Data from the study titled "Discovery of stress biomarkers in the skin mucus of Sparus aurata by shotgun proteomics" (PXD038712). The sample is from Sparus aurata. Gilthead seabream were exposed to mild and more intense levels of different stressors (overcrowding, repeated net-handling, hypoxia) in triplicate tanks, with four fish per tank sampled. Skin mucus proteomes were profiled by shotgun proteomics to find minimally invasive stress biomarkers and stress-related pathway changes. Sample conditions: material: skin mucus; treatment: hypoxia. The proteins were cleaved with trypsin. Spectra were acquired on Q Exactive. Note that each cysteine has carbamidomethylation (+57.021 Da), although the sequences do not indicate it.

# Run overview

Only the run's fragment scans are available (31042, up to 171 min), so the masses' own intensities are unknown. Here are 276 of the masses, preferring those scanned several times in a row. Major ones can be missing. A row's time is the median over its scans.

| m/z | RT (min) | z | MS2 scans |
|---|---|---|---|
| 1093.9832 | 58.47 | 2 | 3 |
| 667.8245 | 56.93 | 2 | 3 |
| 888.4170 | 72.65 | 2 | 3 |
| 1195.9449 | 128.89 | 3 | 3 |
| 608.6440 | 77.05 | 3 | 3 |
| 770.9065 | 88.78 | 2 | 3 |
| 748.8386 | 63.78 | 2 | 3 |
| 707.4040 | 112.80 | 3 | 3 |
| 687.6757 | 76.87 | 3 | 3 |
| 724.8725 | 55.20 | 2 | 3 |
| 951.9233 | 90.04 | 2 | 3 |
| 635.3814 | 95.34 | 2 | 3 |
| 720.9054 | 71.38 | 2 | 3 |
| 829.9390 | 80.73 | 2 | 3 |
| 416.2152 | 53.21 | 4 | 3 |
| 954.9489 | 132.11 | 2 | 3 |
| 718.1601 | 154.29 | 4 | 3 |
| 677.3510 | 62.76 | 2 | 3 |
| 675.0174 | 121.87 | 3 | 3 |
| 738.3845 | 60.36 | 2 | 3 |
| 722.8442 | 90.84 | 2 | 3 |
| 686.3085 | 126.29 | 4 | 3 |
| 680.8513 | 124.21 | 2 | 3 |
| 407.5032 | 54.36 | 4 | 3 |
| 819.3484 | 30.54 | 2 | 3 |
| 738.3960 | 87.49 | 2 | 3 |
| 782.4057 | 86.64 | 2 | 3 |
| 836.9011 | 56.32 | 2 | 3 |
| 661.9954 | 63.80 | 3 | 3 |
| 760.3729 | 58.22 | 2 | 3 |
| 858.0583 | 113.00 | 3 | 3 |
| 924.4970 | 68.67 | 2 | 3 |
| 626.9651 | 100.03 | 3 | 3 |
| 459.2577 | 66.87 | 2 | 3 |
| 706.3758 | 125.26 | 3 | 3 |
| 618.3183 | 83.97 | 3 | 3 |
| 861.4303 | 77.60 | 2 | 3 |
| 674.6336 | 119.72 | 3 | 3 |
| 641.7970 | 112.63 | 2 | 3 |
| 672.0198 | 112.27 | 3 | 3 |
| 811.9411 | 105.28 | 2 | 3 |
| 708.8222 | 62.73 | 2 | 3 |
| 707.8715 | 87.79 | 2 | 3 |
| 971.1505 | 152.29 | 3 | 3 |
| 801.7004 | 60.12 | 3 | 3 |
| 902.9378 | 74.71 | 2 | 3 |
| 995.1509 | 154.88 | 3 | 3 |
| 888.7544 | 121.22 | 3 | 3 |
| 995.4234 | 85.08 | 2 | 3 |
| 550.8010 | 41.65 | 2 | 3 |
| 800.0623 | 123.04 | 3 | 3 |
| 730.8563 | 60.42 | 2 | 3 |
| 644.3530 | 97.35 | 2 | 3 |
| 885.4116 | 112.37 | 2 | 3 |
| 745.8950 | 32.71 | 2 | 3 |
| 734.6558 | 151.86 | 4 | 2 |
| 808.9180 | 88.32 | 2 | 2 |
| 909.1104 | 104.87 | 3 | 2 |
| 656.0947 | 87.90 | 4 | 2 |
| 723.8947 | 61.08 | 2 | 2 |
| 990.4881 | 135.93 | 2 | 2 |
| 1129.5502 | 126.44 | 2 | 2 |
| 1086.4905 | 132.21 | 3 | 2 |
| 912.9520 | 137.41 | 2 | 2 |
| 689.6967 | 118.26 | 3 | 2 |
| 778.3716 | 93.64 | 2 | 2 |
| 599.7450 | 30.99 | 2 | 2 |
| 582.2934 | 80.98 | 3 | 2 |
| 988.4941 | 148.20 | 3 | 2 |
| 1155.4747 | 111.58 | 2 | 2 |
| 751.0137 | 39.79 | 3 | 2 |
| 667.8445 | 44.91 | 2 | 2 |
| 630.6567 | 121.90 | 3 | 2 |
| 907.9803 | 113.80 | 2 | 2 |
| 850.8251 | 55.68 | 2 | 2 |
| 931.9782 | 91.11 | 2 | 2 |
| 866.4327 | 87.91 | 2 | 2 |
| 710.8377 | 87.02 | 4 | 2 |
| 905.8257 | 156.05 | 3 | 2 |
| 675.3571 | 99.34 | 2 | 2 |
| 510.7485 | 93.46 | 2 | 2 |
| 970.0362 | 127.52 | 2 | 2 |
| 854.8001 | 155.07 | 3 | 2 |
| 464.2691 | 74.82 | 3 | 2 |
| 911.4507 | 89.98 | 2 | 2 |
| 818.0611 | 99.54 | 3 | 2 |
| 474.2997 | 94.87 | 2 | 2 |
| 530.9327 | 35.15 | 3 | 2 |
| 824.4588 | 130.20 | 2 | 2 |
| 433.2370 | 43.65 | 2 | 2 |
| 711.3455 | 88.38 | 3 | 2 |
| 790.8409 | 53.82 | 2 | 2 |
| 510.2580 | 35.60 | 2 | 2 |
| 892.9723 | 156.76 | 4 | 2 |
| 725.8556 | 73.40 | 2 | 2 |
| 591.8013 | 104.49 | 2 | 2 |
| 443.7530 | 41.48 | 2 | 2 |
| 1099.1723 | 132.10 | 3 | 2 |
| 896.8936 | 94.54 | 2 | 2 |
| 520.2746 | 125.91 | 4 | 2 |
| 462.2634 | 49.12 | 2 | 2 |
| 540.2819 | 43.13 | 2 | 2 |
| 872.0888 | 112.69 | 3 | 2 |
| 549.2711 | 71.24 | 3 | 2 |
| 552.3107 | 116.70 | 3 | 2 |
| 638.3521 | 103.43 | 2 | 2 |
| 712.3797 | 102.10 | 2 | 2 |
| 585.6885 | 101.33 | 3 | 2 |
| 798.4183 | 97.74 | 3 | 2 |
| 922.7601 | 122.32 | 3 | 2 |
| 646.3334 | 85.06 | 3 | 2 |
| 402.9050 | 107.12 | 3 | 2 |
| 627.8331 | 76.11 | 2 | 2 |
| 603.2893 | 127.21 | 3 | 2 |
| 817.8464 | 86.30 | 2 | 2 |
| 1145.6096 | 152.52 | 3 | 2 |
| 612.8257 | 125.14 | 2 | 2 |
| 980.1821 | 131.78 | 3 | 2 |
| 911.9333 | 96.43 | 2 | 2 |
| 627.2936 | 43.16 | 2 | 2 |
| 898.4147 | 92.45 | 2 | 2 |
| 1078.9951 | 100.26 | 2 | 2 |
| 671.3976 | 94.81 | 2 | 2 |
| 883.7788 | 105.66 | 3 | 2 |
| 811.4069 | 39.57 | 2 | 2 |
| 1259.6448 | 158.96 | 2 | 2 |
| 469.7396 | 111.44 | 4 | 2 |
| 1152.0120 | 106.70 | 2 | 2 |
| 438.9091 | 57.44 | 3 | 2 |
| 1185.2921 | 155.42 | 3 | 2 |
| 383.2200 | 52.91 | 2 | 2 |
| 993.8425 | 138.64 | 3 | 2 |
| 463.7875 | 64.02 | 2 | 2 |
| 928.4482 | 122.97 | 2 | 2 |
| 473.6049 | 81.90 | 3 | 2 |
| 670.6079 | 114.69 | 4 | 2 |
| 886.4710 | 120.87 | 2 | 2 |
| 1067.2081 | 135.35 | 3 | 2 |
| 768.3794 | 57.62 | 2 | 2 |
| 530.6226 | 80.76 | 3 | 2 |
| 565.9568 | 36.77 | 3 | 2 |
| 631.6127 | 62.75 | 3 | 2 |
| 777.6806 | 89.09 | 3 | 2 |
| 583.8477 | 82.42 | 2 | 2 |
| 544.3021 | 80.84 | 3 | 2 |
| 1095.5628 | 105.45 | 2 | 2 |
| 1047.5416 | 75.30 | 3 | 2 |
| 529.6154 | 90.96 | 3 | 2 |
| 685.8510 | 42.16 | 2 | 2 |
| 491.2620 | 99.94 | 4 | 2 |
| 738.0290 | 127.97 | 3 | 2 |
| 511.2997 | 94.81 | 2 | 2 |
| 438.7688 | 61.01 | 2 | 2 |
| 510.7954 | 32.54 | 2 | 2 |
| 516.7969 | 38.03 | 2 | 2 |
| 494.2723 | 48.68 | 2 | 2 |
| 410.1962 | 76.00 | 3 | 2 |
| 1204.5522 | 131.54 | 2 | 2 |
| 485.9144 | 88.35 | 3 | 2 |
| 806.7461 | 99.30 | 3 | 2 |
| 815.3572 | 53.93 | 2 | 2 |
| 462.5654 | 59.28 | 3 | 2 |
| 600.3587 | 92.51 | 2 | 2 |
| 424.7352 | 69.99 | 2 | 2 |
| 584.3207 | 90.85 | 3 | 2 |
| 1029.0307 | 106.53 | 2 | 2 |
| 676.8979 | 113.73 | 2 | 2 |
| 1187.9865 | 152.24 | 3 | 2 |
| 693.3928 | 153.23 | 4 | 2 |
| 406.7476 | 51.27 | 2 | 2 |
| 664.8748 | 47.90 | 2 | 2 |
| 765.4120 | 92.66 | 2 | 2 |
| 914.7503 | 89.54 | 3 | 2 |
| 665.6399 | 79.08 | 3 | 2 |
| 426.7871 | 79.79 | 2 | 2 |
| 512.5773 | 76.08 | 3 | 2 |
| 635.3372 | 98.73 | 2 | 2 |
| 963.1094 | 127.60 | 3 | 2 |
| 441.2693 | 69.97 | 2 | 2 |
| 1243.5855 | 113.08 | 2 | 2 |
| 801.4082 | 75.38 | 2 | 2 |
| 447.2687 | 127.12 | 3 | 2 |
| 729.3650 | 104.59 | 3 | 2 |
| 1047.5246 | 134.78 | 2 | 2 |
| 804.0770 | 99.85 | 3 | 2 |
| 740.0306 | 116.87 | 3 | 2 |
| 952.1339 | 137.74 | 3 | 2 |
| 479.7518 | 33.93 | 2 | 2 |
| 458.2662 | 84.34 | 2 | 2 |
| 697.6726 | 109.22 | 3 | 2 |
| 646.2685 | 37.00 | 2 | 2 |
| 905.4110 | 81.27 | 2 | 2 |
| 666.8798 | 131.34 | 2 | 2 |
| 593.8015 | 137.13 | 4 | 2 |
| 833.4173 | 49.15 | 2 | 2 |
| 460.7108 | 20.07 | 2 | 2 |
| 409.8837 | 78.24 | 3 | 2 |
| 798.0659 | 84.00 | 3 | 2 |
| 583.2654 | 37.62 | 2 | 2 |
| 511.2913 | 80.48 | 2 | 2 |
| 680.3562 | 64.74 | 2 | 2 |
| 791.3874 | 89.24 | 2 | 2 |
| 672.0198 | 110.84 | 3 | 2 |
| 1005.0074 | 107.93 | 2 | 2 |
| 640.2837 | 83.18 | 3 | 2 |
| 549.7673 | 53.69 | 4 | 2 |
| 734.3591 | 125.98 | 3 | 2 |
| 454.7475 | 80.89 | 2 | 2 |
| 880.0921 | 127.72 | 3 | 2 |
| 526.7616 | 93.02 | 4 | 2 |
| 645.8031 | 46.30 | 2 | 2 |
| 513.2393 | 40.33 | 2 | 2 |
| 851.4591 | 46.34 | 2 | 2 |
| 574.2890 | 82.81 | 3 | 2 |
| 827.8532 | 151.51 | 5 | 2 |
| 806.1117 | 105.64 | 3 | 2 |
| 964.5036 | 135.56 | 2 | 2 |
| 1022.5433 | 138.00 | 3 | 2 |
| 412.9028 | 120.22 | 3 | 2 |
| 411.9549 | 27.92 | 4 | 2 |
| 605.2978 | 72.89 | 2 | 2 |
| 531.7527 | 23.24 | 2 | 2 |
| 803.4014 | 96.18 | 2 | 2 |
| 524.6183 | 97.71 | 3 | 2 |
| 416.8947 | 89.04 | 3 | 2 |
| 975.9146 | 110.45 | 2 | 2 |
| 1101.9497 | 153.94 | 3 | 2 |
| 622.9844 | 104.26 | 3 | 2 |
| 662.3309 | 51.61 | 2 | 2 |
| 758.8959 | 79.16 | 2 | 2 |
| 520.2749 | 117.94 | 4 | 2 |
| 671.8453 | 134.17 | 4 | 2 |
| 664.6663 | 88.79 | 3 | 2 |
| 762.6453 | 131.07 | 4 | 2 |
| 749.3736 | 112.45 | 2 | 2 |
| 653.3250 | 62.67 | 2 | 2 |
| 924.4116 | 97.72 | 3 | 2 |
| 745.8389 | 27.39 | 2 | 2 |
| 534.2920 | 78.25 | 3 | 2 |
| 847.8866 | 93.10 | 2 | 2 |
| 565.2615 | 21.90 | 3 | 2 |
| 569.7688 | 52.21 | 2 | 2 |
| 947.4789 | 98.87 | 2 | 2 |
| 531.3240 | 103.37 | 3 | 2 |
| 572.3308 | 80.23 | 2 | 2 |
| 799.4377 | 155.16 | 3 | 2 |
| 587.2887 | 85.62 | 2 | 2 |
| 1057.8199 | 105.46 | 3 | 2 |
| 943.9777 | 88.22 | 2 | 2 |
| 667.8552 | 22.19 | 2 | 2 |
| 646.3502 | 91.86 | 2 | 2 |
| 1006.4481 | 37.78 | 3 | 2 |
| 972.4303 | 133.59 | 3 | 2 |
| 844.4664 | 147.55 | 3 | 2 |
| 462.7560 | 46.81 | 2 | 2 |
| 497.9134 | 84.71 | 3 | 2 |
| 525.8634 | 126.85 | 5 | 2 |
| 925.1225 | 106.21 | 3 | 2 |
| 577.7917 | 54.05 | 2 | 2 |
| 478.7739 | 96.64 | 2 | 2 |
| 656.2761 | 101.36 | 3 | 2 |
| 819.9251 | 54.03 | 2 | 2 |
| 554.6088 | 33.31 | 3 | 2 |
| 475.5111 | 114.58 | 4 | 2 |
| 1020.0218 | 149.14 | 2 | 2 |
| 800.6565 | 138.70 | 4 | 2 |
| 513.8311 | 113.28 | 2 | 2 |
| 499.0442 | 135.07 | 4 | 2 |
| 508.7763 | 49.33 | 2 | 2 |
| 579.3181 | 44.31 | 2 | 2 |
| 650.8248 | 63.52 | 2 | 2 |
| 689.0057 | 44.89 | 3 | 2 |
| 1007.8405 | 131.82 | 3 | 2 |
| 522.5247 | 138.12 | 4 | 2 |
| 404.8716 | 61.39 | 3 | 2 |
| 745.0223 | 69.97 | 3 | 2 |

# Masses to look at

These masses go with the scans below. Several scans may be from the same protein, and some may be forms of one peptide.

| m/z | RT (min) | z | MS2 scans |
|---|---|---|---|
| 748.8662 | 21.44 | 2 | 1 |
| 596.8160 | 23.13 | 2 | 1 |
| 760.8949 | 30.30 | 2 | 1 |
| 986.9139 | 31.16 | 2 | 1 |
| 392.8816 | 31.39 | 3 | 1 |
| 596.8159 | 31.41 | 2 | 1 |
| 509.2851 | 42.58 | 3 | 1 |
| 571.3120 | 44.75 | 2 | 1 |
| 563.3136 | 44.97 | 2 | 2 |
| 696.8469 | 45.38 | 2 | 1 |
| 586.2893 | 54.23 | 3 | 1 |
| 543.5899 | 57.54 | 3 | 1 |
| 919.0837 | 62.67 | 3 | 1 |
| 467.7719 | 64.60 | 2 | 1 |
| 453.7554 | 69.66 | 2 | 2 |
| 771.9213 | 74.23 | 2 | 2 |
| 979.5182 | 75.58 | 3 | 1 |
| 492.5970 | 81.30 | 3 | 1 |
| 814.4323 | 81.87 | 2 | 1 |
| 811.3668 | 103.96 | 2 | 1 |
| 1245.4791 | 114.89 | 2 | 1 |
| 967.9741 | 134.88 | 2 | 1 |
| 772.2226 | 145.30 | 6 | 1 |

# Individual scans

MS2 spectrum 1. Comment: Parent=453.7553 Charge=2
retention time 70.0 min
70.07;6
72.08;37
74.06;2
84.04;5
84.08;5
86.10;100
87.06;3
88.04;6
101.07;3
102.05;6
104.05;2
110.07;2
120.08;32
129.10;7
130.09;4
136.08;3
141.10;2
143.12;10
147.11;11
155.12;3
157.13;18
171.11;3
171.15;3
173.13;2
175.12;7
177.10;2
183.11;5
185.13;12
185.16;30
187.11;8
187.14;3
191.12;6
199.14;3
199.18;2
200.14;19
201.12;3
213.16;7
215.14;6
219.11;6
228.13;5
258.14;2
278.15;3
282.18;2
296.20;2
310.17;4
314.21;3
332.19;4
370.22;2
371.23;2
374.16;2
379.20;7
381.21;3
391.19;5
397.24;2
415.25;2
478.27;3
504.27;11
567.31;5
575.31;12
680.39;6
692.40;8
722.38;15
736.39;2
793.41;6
Annotation:
- 84.04: Imm-E-H2O
- 86.10: Imm-L/I
- 102.05: Imm-E
- 120.08: Imm-F
- 157.13: a2
- 173.13: internal LS-CO
- 175.12: y1
- 183.11: internal LS-H2O
- 185.13: b2
- 191.12: internal AF-CO
- 201.12: internal LS
- 219.11: internal AF
- 332.19: b3
- 374.16: y3-NH3
- 391.19: y3
- 504.27: y4
- 575.31: y5
- 722.38: y6
- 793.41: y7
Suggested sequence: LAFALSER [99%]
Source protein: Alpha-1 globin (LOC115576217, Q19LH3)

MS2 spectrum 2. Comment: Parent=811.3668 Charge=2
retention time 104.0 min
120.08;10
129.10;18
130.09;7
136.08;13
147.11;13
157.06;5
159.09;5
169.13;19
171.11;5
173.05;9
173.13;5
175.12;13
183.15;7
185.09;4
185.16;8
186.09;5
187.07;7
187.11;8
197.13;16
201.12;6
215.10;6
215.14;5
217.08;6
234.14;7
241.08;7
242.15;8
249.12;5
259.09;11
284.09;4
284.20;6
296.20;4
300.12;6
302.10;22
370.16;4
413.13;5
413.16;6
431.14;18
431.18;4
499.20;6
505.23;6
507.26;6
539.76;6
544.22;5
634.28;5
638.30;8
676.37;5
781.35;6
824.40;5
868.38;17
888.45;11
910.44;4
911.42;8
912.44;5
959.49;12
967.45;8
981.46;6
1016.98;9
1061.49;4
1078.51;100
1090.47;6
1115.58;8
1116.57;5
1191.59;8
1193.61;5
Annotation:
- 120.08: Imm-F
- 173.05: b2
- 173.13: internal LS-CO
- 175.12: y1
- 187.07: internal GE
- 201.12: internal LS
- 241.08: internal EE-H2O
- 259.09: internal EE
- 284.09: b3-H2O
- 302.10: b3
- 413.13: b4-H2O
- 431.14: b4
- 505.23: y4
- 539.76: y9²⁺
- 544.22: b5
- 634.28: y5
- 781.35: y6
- 868.38: y7
- 981.46: y8
- 1061.49: y9-NH3
- 1078.51: y9
- 1191.59: y10
Suggested sequence: DGEELPLSFEENSR [99%]
Source protein: Neural cell adhesion molecule L1-like protein (LOC115585484, A0A671VY04)
Likely interfering peptide: SDPVVSYRETVSAESSVMCLSK (3+, m/z 811.05): y1 147.11, y2 234.14, b3 300.12, y4 507.26, y5 638.30, y7 824.40, y8 911.42

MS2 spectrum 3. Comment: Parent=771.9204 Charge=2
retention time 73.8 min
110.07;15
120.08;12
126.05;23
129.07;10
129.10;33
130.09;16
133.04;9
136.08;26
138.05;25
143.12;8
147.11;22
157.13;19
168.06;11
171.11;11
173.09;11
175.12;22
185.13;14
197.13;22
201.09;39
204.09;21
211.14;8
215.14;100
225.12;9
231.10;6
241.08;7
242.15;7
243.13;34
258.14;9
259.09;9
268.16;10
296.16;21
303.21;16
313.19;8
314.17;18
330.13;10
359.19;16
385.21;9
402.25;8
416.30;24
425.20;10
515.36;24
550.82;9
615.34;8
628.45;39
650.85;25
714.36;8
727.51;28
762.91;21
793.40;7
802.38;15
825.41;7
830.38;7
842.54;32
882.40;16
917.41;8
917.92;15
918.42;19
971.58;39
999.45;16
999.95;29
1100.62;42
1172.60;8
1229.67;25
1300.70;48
Annotation:
- 129.10: y1-H2O
- 130.09: y1-NH3
- 147.11: y1
- 157.13: internal IA-CO
- 173.09: internal AE-CO
- 185.13: internal IA
- 201.09: internal AE
- 215.14: a2
- 225.12: b2-H2O
- 231.10: internal EE-CO
- 241.08: internal EE-H2O
- 243.13: b2
- 259.09: internal EE
- 296.16: b3-H2O
- 303.21: y2
- 314.17: b3
- 330.13: internal AEE
- 416.30: y3
- 425.20: b4-H2O
- 515.36: y4
- 550.82: y9²⁺
- 615.34: y10²⁺
- 628.45: y5
- 650.85: y11²⁺
- 727.51: y6
- 762.91: prec-H2O²⁺
- 842.54: y7
- 971.58: y8
- 1100.62: y9
- 1229.67: y10
- 1300.70: y11
Suggested sequence: EIAEEEDVLVLRK [99%]
Source protein: Protein disulfide-isomerase (P4HB, A0A671TLY7)

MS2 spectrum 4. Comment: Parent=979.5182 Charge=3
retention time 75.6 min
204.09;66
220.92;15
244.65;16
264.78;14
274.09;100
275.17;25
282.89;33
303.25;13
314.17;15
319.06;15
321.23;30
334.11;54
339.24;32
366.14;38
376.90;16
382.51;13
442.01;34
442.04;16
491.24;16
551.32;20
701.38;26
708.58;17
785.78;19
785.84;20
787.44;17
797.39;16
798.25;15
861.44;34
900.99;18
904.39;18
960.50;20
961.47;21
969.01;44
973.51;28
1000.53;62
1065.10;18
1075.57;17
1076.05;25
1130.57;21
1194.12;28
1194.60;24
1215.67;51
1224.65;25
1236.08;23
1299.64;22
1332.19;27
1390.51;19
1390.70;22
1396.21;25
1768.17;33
Annotation:
- 275.17: y2
- 321.23: b3-H2O
- 339.24: b3
- 491.24: y4
- 551.32: b5
- 701.38: y6
- 787.44: b7
- 861.44: y15²⁺
- 960.50: b17-NH3²⁺
- 969.01: b17²⁺
- 973.51: prec-H2O³⁺
- 1000.53: y9
- 1215.67: b11
- 1299.64: y23²⁺
- 1396.21: y25-NH3²⁺
Suggested sequence: KPLPDHVSIVEPKEETHPTTPISEQK [90%]
Source protein: DNA-(apurinic or apyrimidinic site) lyase (rps3, A0A671UC86)

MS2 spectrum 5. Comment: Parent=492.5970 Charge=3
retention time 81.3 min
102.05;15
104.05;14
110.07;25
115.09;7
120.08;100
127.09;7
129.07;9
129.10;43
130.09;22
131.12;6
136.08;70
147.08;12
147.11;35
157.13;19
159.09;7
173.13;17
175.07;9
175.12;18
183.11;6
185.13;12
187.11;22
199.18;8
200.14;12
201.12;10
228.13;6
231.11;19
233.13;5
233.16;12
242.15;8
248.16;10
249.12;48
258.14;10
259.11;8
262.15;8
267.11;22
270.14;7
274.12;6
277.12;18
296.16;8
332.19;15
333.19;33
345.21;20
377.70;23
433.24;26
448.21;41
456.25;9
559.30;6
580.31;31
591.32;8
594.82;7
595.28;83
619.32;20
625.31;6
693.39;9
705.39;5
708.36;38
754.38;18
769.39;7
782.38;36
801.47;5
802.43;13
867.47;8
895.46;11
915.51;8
Annotation:
- 104.05: Imm-M
- 129.10: y1-H2O
- 130.09: y1-NH3
- 147.08: a2
- 147.11: y1
- 175.07: b2
- 248.16: y2
- 270.14: b3-H2O
- 345.21: y3
- 559.30: y10²⁺
- 594.82: y11²⁺
- 802.43: y7
- 915.51: y8
Suggested sequence: SSIAAMLDVKDPTK [90%]
Source protein: Neural cell adhesion molecule L1-like protein (LOC115585484, A0A671VY04)
Likely interfering peptide: AIRDYYLFTGQK (3+, m/z 492.26): b2 185.13, y3 332.19, y4 433.24, b4 456.25, y5 580.31, b5 619.32, y6 693.39, b6 782.38, b7 895.46

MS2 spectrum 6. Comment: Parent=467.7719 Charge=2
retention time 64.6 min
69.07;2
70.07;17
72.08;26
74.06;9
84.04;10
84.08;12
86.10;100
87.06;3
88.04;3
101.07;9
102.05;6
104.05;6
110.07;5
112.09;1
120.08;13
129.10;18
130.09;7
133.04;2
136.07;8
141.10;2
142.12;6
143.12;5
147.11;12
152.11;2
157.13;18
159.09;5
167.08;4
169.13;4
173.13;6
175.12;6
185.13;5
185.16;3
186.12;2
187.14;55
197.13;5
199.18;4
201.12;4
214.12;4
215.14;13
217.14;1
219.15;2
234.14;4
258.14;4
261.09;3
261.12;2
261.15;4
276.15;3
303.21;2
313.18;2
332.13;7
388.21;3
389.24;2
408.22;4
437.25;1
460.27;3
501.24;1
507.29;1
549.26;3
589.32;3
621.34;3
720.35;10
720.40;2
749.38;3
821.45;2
Annotation:
- 72.08: Imm-V
- 74.06: Imm-T
- 84.08: Imm-K-NH3
- 86.10: Imm-L/I
- 87.06: Imm-N
- 120.08: Imm-F
- 129.10: y1-H2O
- 130.09: y1-NH3
- 147.11: y1
- 173.13: internal TV-CO
- 186.12: internal VN-CO
- 187.14: a2
- 197.13: b2-H2O
- 201.12: internal TV
- 214.12: internal VN
- 215.14: b2
- 261.15: y2
- 313.18: internal VNV
- 408.22: y3
- 507.29: y4
- 621.34: y5
- 720.40: y6
- 821.45: y7
Suggested sequence: LTVNVFNK [99%]
Source protein: Neural cell adhesion molecule L1-like protein (LOC115585484, A0A671VY04)

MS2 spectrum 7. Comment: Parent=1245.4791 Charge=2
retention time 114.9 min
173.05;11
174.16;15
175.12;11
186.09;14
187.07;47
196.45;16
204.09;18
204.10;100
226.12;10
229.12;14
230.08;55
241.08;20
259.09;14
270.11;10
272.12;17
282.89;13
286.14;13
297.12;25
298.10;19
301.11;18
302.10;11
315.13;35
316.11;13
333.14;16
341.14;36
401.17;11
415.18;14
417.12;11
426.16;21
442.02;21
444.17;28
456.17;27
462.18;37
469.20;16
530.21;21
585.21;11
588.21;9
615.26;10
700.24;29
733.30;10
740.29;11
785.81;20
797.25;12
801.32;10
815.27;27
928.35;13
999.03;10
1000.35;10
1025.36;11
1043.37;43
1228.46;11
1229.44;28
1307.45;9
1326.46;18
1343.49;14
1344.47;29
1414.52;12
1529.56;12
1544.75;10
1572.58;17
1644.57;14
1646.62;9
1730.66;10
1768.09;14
Annotation:
- 173.05: b2
- 186.09: y2-H2O
- 187.07: y2-NH3
- 204.10: y2
- 226.12: internal GAP
- 230.08: b3
- 272.12: internal DGV
- 286.14: internal LDG
- 301.11: b4
- 302.10: internal DAD
- 315.13: y3-H2O
- 316.11: y3-NH3
- 333.14: y3
- 341.14: internal PAGD
- 401.17: internal DLDG
- 415.18: internal DLDA
- 417.12: internal GDDE
- 444.17: y4-H2O
- 456.17: internal PAGDD
- 462.18: y4
- 469.20: b6
- 585.21: internal PAGDDE
- 733.30: y7
- 1000.35: b11
- 1228.46: b13
- 1343.49: b14
- 1414.52: b15
- 1529.56: b16
- 1644.57: b17
Suggested sequence: DGGAPAGDDEDDLDADDLDGVEEGQ [99%]
Source protein: Protein disulfide-isomerase (P4HB, A0A671TLY7)

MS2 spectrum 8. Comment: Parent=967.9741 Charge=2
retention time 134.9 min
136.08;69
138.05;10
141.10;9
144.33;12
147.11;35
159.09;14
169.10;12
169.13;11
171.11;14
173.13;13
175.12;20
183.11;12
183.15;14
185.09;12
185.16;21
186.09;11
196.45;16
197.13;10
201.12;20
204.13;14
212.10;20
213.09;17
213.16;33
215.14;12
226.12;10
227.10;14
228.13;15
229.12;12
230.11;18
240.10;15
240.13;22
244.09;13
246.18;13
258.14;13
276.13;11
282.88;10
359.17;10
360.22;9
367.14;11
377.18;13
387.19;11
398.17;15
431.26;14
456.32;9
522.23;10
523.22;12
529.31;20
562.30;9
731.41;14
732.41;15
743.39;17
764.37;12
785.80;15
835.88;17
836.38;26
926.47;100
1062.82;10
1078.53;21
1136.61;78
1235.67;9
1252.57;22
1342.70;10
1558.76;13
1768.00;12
Annotation:
- 147.11: y1
- 171.11: b2
- 204.13: y2
- 228.13: b3
- 360.22: y4
- 431.26: y5
- 562.30: y6
- 764.37: y8
- 1078.53: y12
Suggested sequence: GIGGSEQDLGSAVAMMAGVGK [90%]
Source protein: Copper chaperone for superoxide dismutase (CCS, A0A671VKF1)
Likely interfering peptide: QTFYCVPIPGENPWVK (2+, m/z 967.98): b2 230.11, y2 246.18, b3 377.18, y4 529.31, y8 926.47, y10 1136.61, y11 1235.67, y13 1558.76

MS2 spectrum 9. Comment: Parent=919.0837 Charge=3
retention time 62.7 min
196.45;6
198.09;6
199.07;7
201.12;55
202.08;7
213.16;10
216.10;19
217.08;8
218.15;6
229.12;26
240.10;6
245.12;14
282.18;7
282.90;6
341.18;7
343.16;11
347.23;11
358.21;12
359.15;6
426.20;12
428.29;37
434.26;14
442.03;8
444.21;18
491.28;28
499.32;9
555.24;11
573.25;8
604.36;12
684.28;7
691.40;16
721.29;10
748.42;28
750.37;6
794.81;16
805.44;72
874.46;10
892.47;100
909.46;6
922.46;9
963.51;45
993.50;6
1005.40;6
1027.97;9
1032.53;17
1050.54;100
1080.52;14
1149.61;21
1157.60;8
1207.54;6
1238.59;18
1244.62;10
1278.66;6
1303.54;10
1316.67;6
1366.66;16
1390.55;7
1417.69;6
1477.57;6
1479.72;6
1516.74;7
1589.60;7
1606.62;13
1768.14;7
Annotation:
- 198.09: internal NT-H2O
- 199.07: internal SE-H2O
- 201.12: a2
- 202.08: internal SGG
- 216.10: internal NT
- 217.08: internal SE
- 229.12: b2
- 343.16: b3
- 347.23: y3
- 359.15: internal TEQ
- 426.20: b4-H2O
- 434.26: y4
- 444.21: b4
- 491.28: y5
- 555.24: b5-H2O
- 573.25: b5
- 604.36: y6
- 684.28: b6-NH3
- 691.40: y7
- 748.42: y8
- 794.81: b14-H2O²⁺
- 805.44: y9
- 874.46: y10-H2O
- 892.47: y10
- 963.51: y11
- 1027.97: y21²⁺
- 1032.53: y12-H2O
- 1050.54: y12
- 1149.61: y13
- 1278.66: y14
- 1303.54: b11
- 1390.55: b12
- 1477.57: b13
- 1589.60: b14-NH3
- 1606.62: b14
Suggested sequence: DLNTEQEDDKDSSEVSASGGSLGSSLK [99%]
Source protein: Protein phosphatase 4, regulatory subunit 2b (ppp4r2b, A0A671XH26)

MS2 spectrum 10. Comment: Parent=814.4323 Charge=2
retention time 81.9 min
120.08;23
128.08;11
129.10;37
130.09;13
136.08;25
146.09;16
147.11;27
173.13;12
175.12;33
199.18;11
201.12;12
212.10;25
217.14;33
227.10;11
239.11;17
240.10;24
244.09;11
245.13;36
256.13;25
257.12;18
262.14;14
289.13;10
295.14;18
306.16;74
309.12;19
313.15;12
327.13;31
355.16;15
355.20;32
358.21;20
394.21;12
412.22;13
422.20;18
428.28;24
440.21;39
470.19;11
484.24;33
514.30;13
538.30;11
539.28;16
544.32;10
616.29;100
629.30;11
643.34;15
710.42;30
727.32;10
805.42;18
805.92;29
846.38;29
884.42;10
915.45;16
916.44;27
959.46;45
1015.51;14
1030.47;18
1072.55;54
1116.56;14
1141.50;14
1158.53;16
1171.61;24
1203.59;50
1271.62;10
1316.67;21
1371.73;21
Annotation:
- 129.10: y1-H2O
- 130.09: y1-NH3
- 147.11: y1
- 239.11: b2-H2O
- 240.10: b2-NH3
- 257.12: b2
- 262.14: y2
- 327.13: b3-NH3
- 355.16: internal PEQ
- 440.21: b4-NH3
- 470.19: internal PEQD
- 538.30: b5-H2O
- 539.28: b5-NH3
- 616.29: y5
- 727.32: y6-H2O
- 805.42: prec-H2O²⁺
- 805.92: prec-H2O²⁺ isotope
- 846.38: y7
- 959.46: y8
- 1072.55: y9
- 1171.61: y10
- 1371.73: y12
Suggested sequence: QQSLVILTEPEQDK [99%]
Source protein: Keratin 222 (KRT222, A0A671TPN9) (or a close relative)

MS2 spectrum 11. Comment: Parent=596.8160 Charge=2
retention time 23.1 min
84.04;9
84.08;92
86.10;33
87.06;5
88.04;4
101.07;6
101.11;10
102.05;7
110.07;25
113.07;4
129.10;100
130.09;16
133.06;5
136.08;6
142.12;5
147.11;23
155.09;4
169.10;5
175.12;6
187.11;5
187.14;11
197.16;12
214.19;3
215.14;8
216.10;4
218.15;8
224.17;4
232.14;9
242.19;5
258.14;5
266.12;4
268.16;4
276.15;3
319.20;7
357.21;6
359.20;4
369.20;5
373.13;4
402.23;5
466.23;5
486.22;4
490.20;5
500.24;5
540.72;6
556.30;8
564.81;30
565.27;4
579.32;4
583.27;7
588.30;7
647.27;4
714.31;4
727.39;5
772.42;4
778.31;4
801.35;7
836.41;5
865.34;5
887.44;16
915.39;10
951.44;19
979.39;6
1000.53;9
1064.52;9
Annotation:
- 84.04: Imm-E-H2O
- 84.08: Imm-K-NH3
- 86.10: Imm-L/I
- 88.04: Imm-D
- 101.07: Imm-Q
- 101.11: a1
- 102.05: Imm-E
- 129.10: y1-H2O
- 130.09: y1-NH3
- 147.11: y1
- 214.19: a2
- 218.15: y2
- 224.17: b2-H2O
- 242.19: b2
- 319.20: y3
- 357.21: b3
- 373.13: internal DQE
- 402.23: y4-CH4SO
- 466.23: y4
- 486.22: internal IDQE
- 564.81: prec-CH4SO²⁺
- 579.32: y5
- 588.30: prec-NH3²⁺
- 727.39: b6
- 772.42: y7-CH4SO
- 836.41: y7
- 887.44: y8-CH4SO
- 951.44: y8
- 1000.53: y9-CH4SO
- 1064.52: y9
Suggested sequence: KIDQELM(ox)TAK [99%]
Source protein: Charged multivesicular body protein 4c-like (chmp4ba, A0A671UQ97)

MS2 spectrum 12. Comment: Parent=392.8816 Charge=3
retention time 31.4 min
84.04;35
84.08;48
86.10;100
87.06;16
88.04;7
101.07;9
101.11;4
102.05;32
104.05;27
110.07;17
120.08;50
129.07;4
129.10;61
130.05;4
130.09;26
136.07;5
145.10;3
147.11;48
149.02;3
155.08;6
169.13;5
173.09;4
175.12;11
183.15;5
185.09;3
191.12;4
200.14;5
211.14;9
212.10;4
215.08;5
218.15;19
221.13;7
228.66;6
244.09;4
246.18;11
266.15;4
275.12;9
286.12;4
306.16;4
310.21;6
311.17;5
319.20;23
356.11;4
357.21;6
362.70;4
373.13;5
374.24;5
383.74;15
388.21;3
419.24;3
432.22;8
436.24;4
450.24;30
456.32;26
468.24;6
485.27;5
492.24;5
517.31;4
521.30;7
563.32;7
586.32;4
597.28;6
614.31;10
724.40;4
Relative to scan 11, the neutral mass is about 15.99 Da lighter. The peaks in common include that scan's b3, y1, y2 and y3. Shifted by that mass: scan 11's y4 to 450.24, y5 to 563.32.
Annotation:
- 84.04: Imm-E-H2O
- 84.08: Imm-K-NH3
- 86.10: Imm-L/I
- 88.04: Imm-D
- 101.07: Imm-Q
- 101.11: a1
- 102.05: Imm-E
- 104.05: Imm-M
- 129.10: y1-H2O
- 130.09: y1-NH3
- 147.11: y1
- 200.14: y2-H2O
- 218.15: y2
- 319.20: y3
- 357.21: b3
- 373.13: internal DQE
- 432.22: y4-H2O
- 450.24: y4
- 468.24: b4-NH3
- 485.27: b4
- 563.32: y5
- 586.32: a5
- 597.28: b5-NH3
- 614.31: b5
Suggested sequence: KIDQELMTAK [99%]
Source protein: Charged multivesicular body protein 4c-like (chmp4ba, A0A671UQ97)

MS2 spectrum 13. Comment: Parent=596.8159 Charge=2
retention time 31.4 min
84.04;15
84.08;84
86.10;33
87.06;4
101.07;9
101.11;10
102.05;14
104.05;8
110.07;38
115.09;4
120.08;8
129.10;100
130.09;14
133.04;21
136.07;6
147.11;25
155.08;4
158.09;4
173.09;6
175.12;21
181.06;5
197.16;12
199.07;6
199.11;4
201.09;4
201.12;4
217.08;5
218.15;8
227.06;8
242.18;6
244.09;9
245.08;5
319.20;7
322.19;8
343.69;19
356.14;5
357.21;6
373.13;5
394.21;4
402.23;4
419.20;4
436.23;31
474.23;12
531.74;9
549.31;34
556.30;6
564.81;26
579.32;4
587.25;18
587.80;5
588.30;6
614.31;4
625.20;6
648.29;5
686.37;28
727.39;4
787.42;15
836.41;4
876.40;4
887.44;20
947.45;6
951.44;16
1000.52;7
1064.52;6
Same precursor as scan 11, but 8 min later. The peaks in common include that scan's b6, y1, y2, y3, y5, y7, y8 and y9.
Annotation:
- 84.04: Imm-E-H2O
- 84.08: Imm-K-NH3
- 86.10: Imm-L/I
- 101.07: Imm-Q
- 101.11: a1
- 102.05: Imm-E
- 104.05: Imm-M
- 129.10: y1-H2O
- 130.09: y1-NH3
- 147.11: y1
- 201.12: y2-NH3
- 218.15: y2
- 242.18: b2
- 319.20: y3
- 357.21: b3
- 373.13: internal DQE
- 402.23: y4-CH4SO
- 564.81: prec-CH4SO²⁺
- 579.32: y5
- 587.80: prec-H2O²⁺
- 588.30: prec-NH3²⁺
- 614.31: b5
- 727.39: b6
- 836.41: y7
- 887.44: y8-CH4SO
- 951.44: y8
- 1000.52: y9-CH4SO
- 1064.52: y9
Suggested sequence: KIDQELM(ox)TAK [99%]
Source protein: Charged multivesicular body protein 4c-like (chmp4ba, A0A671UQ97)

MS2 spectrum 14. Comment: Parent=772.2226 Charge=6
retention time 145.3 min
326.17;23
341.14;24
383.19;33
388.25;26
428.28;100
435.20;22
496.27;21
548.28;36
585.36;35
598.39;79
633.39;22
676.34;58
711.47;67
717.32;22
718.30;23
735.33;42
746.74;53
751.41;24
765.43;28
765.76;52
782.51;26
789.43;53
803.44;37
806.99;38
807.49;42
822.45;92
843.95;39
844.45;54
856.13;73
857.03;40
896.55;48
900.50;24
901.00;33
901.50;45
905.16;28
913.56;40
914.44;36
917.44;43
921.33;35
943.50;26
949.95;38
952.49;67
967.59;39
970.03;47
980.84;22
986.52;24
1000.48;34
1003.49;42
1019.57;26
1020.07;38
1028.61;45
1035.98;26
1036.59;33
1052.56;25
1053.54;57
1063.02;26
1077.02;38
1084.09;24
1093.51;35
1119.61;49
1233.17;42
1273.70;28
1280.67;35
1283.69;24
Annotation: none
Suggested sequence: unidentified

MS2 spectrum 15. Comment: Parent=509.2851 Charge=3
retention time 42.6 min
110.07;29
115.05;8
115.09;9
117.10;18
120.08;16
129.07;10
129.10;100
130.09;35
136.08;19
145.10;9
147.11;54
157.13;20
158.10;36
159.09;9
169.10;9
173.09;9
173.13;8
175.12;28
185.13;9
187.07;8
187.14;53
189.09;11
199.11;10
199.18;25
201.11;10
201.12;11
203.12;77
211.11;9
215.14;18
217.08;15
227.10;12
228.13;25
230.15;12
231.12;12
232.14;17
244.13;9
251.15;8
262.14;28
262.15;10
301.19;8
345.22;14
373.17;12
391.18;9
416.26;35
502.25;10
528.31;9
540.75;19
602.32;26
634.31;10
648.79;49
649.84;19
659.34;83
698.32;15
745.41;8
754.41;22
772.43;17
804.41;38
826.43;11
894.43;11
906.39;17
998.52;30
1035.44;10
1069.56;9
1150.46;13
Annotation:
- 175.12: y1
- 211.11: b2-NH3
- 228.13: b2
- 232.14: y2
- 301.19: a3
- 345.22: y3
- 416.26: y4
- 528.31: b5
- 602.32: y6
- 659.34: y7
- 754.41: b7
- 772.43: y8
- 998.52: y10
- 1069.56: y11
Suggested sequence: VQTKAPEIGGEALGR [99%]
Source protein: Alpha-1 globin (LOC115576217, Q19LH3)

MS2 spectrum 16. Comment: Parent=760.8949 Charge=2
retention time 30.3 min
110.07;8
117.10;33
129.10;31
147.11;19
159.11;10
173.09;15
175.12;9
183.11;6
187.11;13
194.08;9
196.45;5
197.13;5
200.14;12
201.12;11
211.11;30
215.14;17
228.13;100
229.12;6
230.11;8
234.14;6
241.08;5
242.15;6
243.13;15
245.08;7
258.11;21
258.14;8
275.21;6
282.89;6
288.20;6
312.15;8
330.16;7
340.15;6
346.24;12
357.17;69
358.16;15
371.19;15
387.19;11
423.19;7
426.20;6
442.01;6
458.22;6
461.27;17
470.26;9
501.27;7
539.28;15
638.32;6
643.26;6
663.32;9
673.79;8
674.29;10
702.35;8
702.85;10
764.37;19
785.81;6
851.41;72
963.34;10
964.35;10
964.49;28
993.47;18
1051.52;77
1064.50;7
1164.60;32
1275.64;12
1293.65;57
Annotation:
- 129.10: y1-H2O
- 147.11: y1
- 183.11: internal LS-H2O
- 200.14: a2
- 201.12: internal LS
- 211.11: b2-NH3
- 215.14: internal EL-CO
- 228.13: b2
- 230.11: internal QE-CO
- 243.13: internal EL
- 258.11: internal QE
- 275.21: y2
- 312.15: internal ELS-H2O
- 330.16: internal ELS
- 340.15: b3-NH3
- 346.24: y3
- 357.17: b3
- 371.19: internal QEL
- 458.22: internal QELS
- 461.27: y4
- 470.26: b4
- 539.28: b5-H2O
- 638.32: y12-H2O²⁺
- 663.32: y6
- 702.35: y13-H2O²⁺
- 702.85: y13-NH3²⁺
- 764.37: y7
- 851.41: y8
- 964.49: y9
- 1051.52: y10
- 1164.60: y11
- 1275.64: y12-H2O
- 1293.65: y12
Suggested sequence: VQELSISTSDDAKK [99%]
Source protein: Hsp90 co-chaperone Cdc37 (CDC37, A0A671V4U5)

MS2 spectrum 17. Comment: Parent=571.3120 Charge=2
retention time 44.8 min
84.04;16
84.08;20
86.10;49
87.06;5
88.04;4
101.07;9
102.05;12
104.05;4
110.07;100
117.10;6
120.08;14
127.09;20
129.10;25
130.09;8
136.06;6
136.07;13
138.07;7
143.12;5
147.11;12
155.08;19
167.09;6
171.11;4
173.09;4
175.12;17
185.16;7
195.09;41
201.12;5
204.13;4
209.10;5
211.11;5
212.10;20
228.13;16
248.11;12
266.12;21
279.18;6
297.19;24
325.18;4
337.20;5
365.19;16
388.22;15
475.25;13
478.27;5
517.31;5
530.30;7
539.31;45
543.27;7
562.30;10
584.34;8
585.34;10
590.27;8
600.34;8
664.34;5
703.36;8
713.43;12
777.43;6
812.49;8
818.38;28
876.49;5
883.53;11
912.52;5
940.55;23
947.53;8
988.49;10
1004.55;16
Annotation:
- 86.10: Imm-L/I
- 104.05: Imm-M
- 110.07: Imm-H
- 167.09: a2
- 175.12: y1
- 195.09: b2
- 228.13: internal GAV
- 248.11: b3-H2O
- 266.12: b3
- 337.20: a4
- 365.19: b4
- 475.25: b10-H2O²⁺
- 478.27: b5
- 517.31: y5
- 539.31: prec-CH4SO²⁺
- 562.30: prec-H2O²⁺
- 600.34: y6-CH4SO
- 664.34: y6
- 713.43: y7-CH4SO
- 777.43: y7
- 812.49: y8-CH4SO
- 876.49: y8
- 883.53: y9-CH4SO
- 940.55: y10-CH4SO
- 947.53: y9
- 1004.55: y10
Suggested sequence: HGAVIM(ox)TGIAR [99%]
Source protein: Alpha-1 globin (LOC115576217, Q19LH3)

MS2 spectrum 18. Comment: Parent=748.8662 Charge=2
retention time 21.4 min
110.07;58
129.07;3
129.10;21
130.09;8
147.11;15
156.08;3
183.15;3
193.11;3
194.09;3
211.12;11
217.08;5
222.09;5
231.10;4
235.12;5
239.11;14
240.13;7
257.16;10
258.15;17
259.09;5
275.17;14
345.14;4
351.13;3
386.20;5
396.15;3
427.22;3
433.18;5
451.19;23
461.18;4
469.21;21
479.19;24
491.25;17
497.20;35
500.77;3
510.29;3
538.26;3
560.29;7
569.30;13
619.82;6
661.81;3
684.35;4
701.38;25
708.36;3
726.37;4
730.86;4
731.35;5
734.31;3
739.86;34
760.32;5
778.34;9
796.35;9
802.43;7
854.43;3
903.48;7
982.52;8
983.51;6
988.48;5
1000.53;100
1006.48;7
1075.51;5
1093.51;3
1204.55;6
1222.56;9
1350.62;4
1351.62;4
Compared with scan 4, this peptide measures about 1439.81 Da lighter. Shared peaks include that scan's y2, y4, y6 and y9.
Annotation:
- 110.07: Imm-H
- 129.10: y1-H2O
- 130.09: y1-NH3
- 147.11: y1
- 211.12: internal TH-CO
- 217.08: internal SE
- 231.10: a2
- 235.12: internal HP
- 239.11: internal TH
- 257.16: y2-H2O
- 258.15: y2-NH3
- 259.09: b2
- 275.17: y2
- 345.14: internal SEQ
- 386.20: y3-H2O
- 427.22: internal PISE
- 469.21: a4
- 479.19: b4-H2O
- 491.25: y4
- 497.20: b4
- 500.77: y9²⁺
- 510.29: internal PTTPI
- 538.26: b10-H2O²⁺
- 560.29: y10-H2O²⁺
- 569.30: y10²⁺
- 619.82: y11²⁺
- 684.35: y12²⁺
- 701.38: y6
- 739.86: prec-H2O²⁺
- 778.34: b7-H2O
- 796.35: b7
- 802.43: y7
- 903.48: y8
- 982.52: y9-H2O
- 983.51: y9-NH3
- 988.48: b9-H2O
- 1000.53: y9
- 1006.48: b9
- 1075.51: b10-H2O
- 1093.51: b10
- 1204.55: b11-H2O
- 1222.56: b11
- 1350.62: b12
- 1351.62: b12 isotope
Suggested sequence: EETHPTTPISEQK [99%]
Source protein: DNA-(apurinic or apyrimidinic site) lyase (rps3, A0A671UC86)

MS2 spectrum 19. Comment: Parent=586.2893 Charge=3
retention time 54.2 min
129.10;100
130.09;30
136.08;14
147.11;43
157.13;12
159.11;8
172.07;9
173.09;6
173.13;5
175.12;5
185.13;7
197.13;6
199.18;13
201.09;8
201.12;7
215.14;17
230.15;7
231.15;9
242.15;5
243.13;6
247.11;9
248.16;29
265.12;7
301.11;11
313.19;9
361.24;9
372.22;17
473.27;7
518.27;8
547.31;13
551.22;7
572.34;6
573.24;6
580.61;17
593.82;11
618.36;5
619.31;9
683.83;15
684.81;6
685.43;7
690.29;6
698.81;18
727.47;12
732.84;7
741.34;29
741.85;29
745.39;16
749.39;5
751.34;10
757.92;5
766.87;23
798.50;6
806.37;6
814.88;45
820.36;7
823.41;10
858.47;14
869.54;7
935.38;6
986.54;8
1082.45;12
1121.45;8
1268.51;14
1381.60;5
Annotation:
- 129.10: y1-H2O
- 130.09: y1-NH3
- 147.11: y1
- 230.15: y2-H2O
- 248.16: y2
- 361.24: y3
- 547.31: y5
- 580.61: prec-NH3³⁺
- 619.31: y11²⁺
- 683.83: y12²⁺
- 690.29: b12-NH3²⁺
- 698.81: b12²⁺
- 732.84: y13-NH3²⁺
- 741.34: y13²⁺
- 741.85: y13²⁺ isotope
- 806.37: y14-NH3²⁺
- 814.88: y14²⁺
Suggested sequence: KFDEGRNTFDGELTK [99%]
Source protein: Protein disulfide-isomerase (P4HB, A0A671TLY7)
Likely interfering peptide: NGEALLVTPAGK (2+, m/z 585.33): b2 172.07, b3 301.11, y4 372.22, y5 473.27, y6 572.34, y8 798.50, y9 869.54

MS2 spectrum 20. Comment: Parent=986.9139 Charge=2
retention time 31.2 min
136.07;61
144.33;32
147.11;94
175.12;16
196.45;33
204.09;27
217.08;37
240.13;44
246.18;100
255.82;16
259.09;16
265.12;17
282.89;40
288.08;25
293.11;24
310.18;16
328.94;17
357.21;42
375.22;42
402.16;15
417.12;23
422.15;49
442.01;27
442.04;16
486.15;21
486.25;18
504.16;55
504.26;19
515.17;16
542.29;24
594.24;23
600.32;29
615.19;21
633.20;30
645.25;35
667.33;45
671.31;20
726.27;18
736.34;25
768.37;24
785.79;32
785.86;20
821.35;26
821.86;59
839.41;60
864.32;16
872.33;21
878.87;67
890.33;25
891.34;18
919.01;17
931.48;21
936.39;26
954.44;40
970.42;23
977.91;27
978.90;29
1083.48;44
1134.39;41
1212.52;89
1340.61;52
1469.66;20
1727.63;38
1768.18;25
Annotation:
- 136.07: Imm-Y
- 147.11: y1
- 217.08: b2
- 246.18: y2
- 259.09: internal EE
- 265.12: internal TY
- 288.08: internal DDG
- 293.11: internal YE
- 357.21: y3-H2O
- 375.22: y3
- 417.12: internal DGDE
- 422.15: internal YEE
- 486.15: b5-H2O
- 486.25: y4-H2O
- 504.16: b5
- 504.26: y4
- 615.19: b6-H2O
- 633.20: b6
- 667.33: y5
- 726.27: b13-H2O²⁺
- 768.37: y6
- 821.35: y14²⁺
- 839.41: y7
- 864.32: b15²⁺
- 872.33: b8-H2O
- 878.87: y15²⁺
- 890.33: b8
- 936.39: y16²⁺
- 954.44: y8
- 977.91: prec-H2O²⁺
- 1083.48: y9
- 1134.39: b10
- 1212.52: y10
- 1340.61: y11
- 1469.66: y12
- 1727.63: b15
Suggested sequence: TDDGDEKEEDATYEEVK [99%]
Source protein: Hsp90 co-chaperone Cdc37 (CDC37, A0A671V4U5)

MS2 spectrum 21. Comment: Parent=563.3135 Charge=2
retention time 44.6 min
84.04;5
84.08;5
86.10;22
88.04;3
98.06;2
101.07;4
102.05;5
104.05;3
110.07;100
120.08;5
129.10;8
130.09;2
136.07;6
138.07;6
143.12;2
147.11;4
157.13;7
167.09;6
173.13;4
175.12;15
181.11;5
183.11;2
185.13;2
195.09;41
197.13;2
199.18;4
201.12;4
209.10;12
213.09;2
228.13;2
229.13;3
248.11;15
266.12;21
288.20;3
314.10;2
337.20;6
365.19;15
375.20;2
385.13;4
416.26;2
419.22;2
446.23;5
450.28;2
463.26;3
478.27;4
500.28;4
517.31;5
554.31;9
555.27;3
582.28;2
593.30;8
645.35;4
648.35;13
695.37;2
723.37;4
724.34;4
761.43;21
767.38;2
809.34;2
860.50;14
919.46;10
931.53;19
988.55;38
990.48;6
Compared with scan 17, the neutral mass is about 16.00 Da lighter. Shared peaks include scan 17's b2, b3, b4, b5, y1 and y5. Moved by the same mass: that scan's y6 to 648.35, y7 to 761.43, y8 to 860.50, y9 to 931.53, y10 to 988.55.
Annotation:
- 86.10: Imm-L/I
- 104.05: Imm-M
- 110.07: Imm-H
- 157.13: internal IA-CO
- 167.09: a2
- 175.12: y1
- 185.13: internal IA
- 195.09: b2
- 228.13: internal GAV
- 229.13: y2-NH3
- 248.11: b3-H2O
- 266.12: b3
- 337.20: a4
- 365.19: b4
- 416.26: y4
- 450.28: a5
- 478.27: b5
- 500.28: y5-NH3
- 517.31: y5
- 554.31: prec-H2O²⁺
- 648.35: y6
- 761.43: y7
- 767.38: b8
- 860.50: y8
- 931.53: y9
- 988.55: y10
Suggested sequence: HGAVIMTGIAR [99%]
Source protein: Alpha-1 globin (LOC115576217, Q19LH3)

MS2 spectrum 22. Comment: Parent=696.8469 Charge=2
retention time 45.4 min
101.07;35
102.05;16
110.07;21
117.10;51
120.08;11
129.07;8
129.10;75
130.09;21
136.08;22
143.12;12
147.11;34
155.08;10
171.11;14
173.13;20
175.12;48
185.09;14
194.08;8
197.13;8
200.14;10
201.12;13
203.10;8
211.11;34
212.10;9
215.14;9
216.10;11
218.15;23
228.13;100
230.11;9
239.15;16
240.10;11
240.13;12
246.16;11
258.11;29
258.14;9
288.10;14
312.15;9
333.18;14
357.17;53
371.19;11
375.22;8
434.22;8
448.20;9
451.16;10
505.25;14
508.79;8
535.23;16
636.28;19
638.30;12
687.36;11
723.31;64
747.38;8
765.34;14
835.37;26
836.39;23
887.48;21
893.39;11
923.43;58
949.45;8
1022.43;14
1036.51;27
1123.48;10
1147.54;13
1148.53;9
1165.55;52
Relative to scan 16, the neutral mass is about 128.10 Da lighter. Shared peaks include scan 16's b2, b3 and y1. Moved by the same mass: scan 16's y3 to 218.15 (y2 here), y4 to 333.18 (y3 here), y6 to 535.23 (y5 here), y7 to 636.28 (y6 here), y8 to 723.31 (y7 here).
Annotation:
- 101.07: Imm-Q
- 102.05: Imm-E
- 129.10: y1-H2O
- 130.09: y1-NH3
- 147.11: y1
- 200.14: a2
- 201.12: y2-NH3
- 211.11: b2-NH3
- 218.15: y2
- 228.13: b2
- 230.11: internal QE-CO
- 240.10: internal QE-H2O
- 258.11: internal QE
- 333.18: y3
- 357.17: b3
- 371.19: internal QEL
- 448.20: y4
- 535.23: y5
- 636.28: y6
- 638.30: y12-H2O²⁺
- 723.31: y7
- 836.39: y8
- 923.43: y9
- 1036.51: y10
- 1147.54: y11-H2O
- 1148.53: y11-NH3
- 1165.55: y11
Suggested sequence: VQELSISTSDDAK [99%]
Source protein: Hsp90 co-chaperone Cdc37 (CDC37, A0A671V4U5)
Likely interfering peptide: GLTTEQCEAMVR (2+, m/z 697.82): b2 171.11, y1 175.12, y6 765.34, y7 893.39, y8 1022.43, y9 1123.48

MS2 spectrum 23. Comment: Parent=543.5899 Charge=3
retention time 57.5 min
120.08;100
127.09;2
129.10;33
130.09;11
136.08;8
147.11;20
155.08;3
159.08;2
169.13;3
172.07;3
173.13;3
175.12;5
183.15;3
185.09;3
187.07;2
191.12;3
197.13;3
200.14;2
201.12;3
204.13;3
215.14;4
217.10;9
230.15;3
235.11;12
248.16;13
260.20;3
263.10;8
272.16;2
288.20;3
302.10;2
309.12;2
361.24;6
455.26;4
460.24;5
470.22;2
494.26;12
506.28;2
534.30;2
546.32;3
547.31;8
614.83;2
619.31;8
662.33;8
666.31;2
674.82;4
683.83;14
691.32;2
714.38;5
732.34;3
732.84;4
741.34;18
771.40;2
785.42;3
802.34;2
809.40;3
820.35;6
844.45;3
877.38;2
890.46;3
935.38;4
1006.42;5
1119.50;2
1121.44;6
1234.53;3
Relative to scan 19, the neutral mass is about 128.10 Da lighter. The peaks in common include scan 19's y1, y2, y3, y5, y11²⁺, y12²⁺ and y13²⁺.
Annotation:
- 120.08: Imm-F
- 129.10: y1-H2O
- 130.09: y1-NH3
- 147.11: y1
- 159.08: internal EG-CO
- 187.07: internal EG
- 197.13: internal LT-H2O
- 215.14: internal LT
- 230.15: y2-H2O
- 235.11: a2
- 248.16: y2
- 263.10: b2
- 302.10: internal DEG
- 361.24: y3
- 547.31: y5
- 619.31: y11²⁺
- 662.33: y6
- 674.82: y12-H2O²⁺
- 683.83: y12²⁺
- 732.34: y13-H2O²⁺
- 732.84: y13-H2O²⁺ isotope
- 741.34: y13²⁺
- 802.34: b7-H2O
- 809.40: y7
- 820.35: b7
Suggested sequence: FDEGRNTFDGELTK [99%]
Source protein: Protein disulfide-isomerase (P4HB, A0A671TLY7)

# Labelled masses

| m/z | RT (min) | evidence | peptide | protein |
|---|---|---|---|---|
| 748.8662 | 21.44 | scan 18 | EETHPTTPISEQK | rps3 |
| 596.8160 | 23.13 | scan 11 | KIDQELM(ox)TAK | chmp4ba |
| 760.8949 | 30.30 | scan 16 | VQELSISTSDDAKK | CDC37 |
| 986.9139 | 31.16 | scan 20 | TDDGDEKEEDATYEEVK | CDC37 |
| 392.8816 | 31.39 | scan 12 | KIDQELMTAK | chmp4ba |
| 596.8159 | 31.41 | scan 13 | KIDQELM(ox)TAK | chmp4ba |
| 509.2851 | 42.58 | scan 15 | VQTKAPEIGGEALGR | Alpha-1 globin (Q19LH3) |
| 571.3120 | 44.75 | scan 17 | HGAVIM(ox)TGIAR | Alpha-1 globin (Q19LH3) |
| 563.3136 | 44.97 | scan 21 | HGAVIMTGIAR | Alpha-1 globin (Q19LH3) |
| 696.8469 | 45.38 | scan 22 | VQELSISTSDDAK | CDC37 |
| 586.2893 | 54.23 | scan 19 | KFDEGRNTFDGELTK | P4HB |
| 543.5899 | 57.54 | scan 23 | FDEGRNTFDGELTK | P4HB |
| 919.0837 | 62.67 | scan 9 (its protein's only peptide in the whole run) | DLNTEQEDDKDSSEVSASGGSLGSSLK | ppp4r2b (rests on one peptide) |
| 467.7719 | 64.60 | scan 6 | LTVNVFNK | Neural cell adhesion molecule L1-like protein (A0A671VY04) |
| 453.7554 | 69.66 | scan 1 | LAFALSER | Alpha-1 globin (Q19LH3) |
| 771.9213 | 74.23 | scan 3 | EIAEEEDVLVLRK | P4HB |
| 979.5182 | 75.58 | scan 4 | KPLPDHVSIVEPKEETHPTTPISEQK | rps3 |
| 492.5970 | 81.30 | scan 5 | SSIAAMLDVKDPTK | Neural cell adhesion molecule L1-like protein (A0A671VY04) |
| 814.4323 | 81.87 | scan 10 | QQSLVILTEPEQDK | KRT222 (or a close relative) |
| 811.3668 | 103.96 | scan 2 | DGEELPLSFEENSR | Neural cell adhesion molecule L1-like protein (A0A671VY04) |
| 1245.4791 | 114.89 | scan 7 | DGGAPAGDDEDDLDADDLDGVEEGQ | P4HB |
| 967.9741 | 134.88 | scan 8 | GIGGSEQDLGSAVAMMAGVGK | CCS |
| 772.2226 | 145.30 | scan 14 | unknown | - |

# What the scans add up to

- Scans 1, 15, 17 and 21: 3 peptides of Alpha-1 globin (LOC115576217, Q19LH3). These scans cover residues 18-32, 61-71 and 135-142 of its 144 residues.
- Scans 2, 5 and 6: 3 peptides of Neural cell adhesion molecule L1-like protein (LOC115585484, A0A671VY04). These scans cover residues 507-520, 559-572 and 895-902 of its 1286 residues.
- Scans 3, 7, 19 and 23: 4 peptides of Protein disulfide-isomerase (P4HB, A0A671TLY7). These scans cover residues 17-29, 206-220 and 474-498 of its 513 residues.
- Scans 4 and 18: 2 peptides of DNA-(apurinic or apyrimidinic site) lyase (rps3, A0A671UC86). These scans cover residues 202-227 of its 245 residues.
- Scans 16, 20 and 22: 3 peptides of Hsp90 co-chaperone Cdc37 (CDC37, A0A671V4U5). These scans cover residues 71-84 and 352-368 of its 377 residues.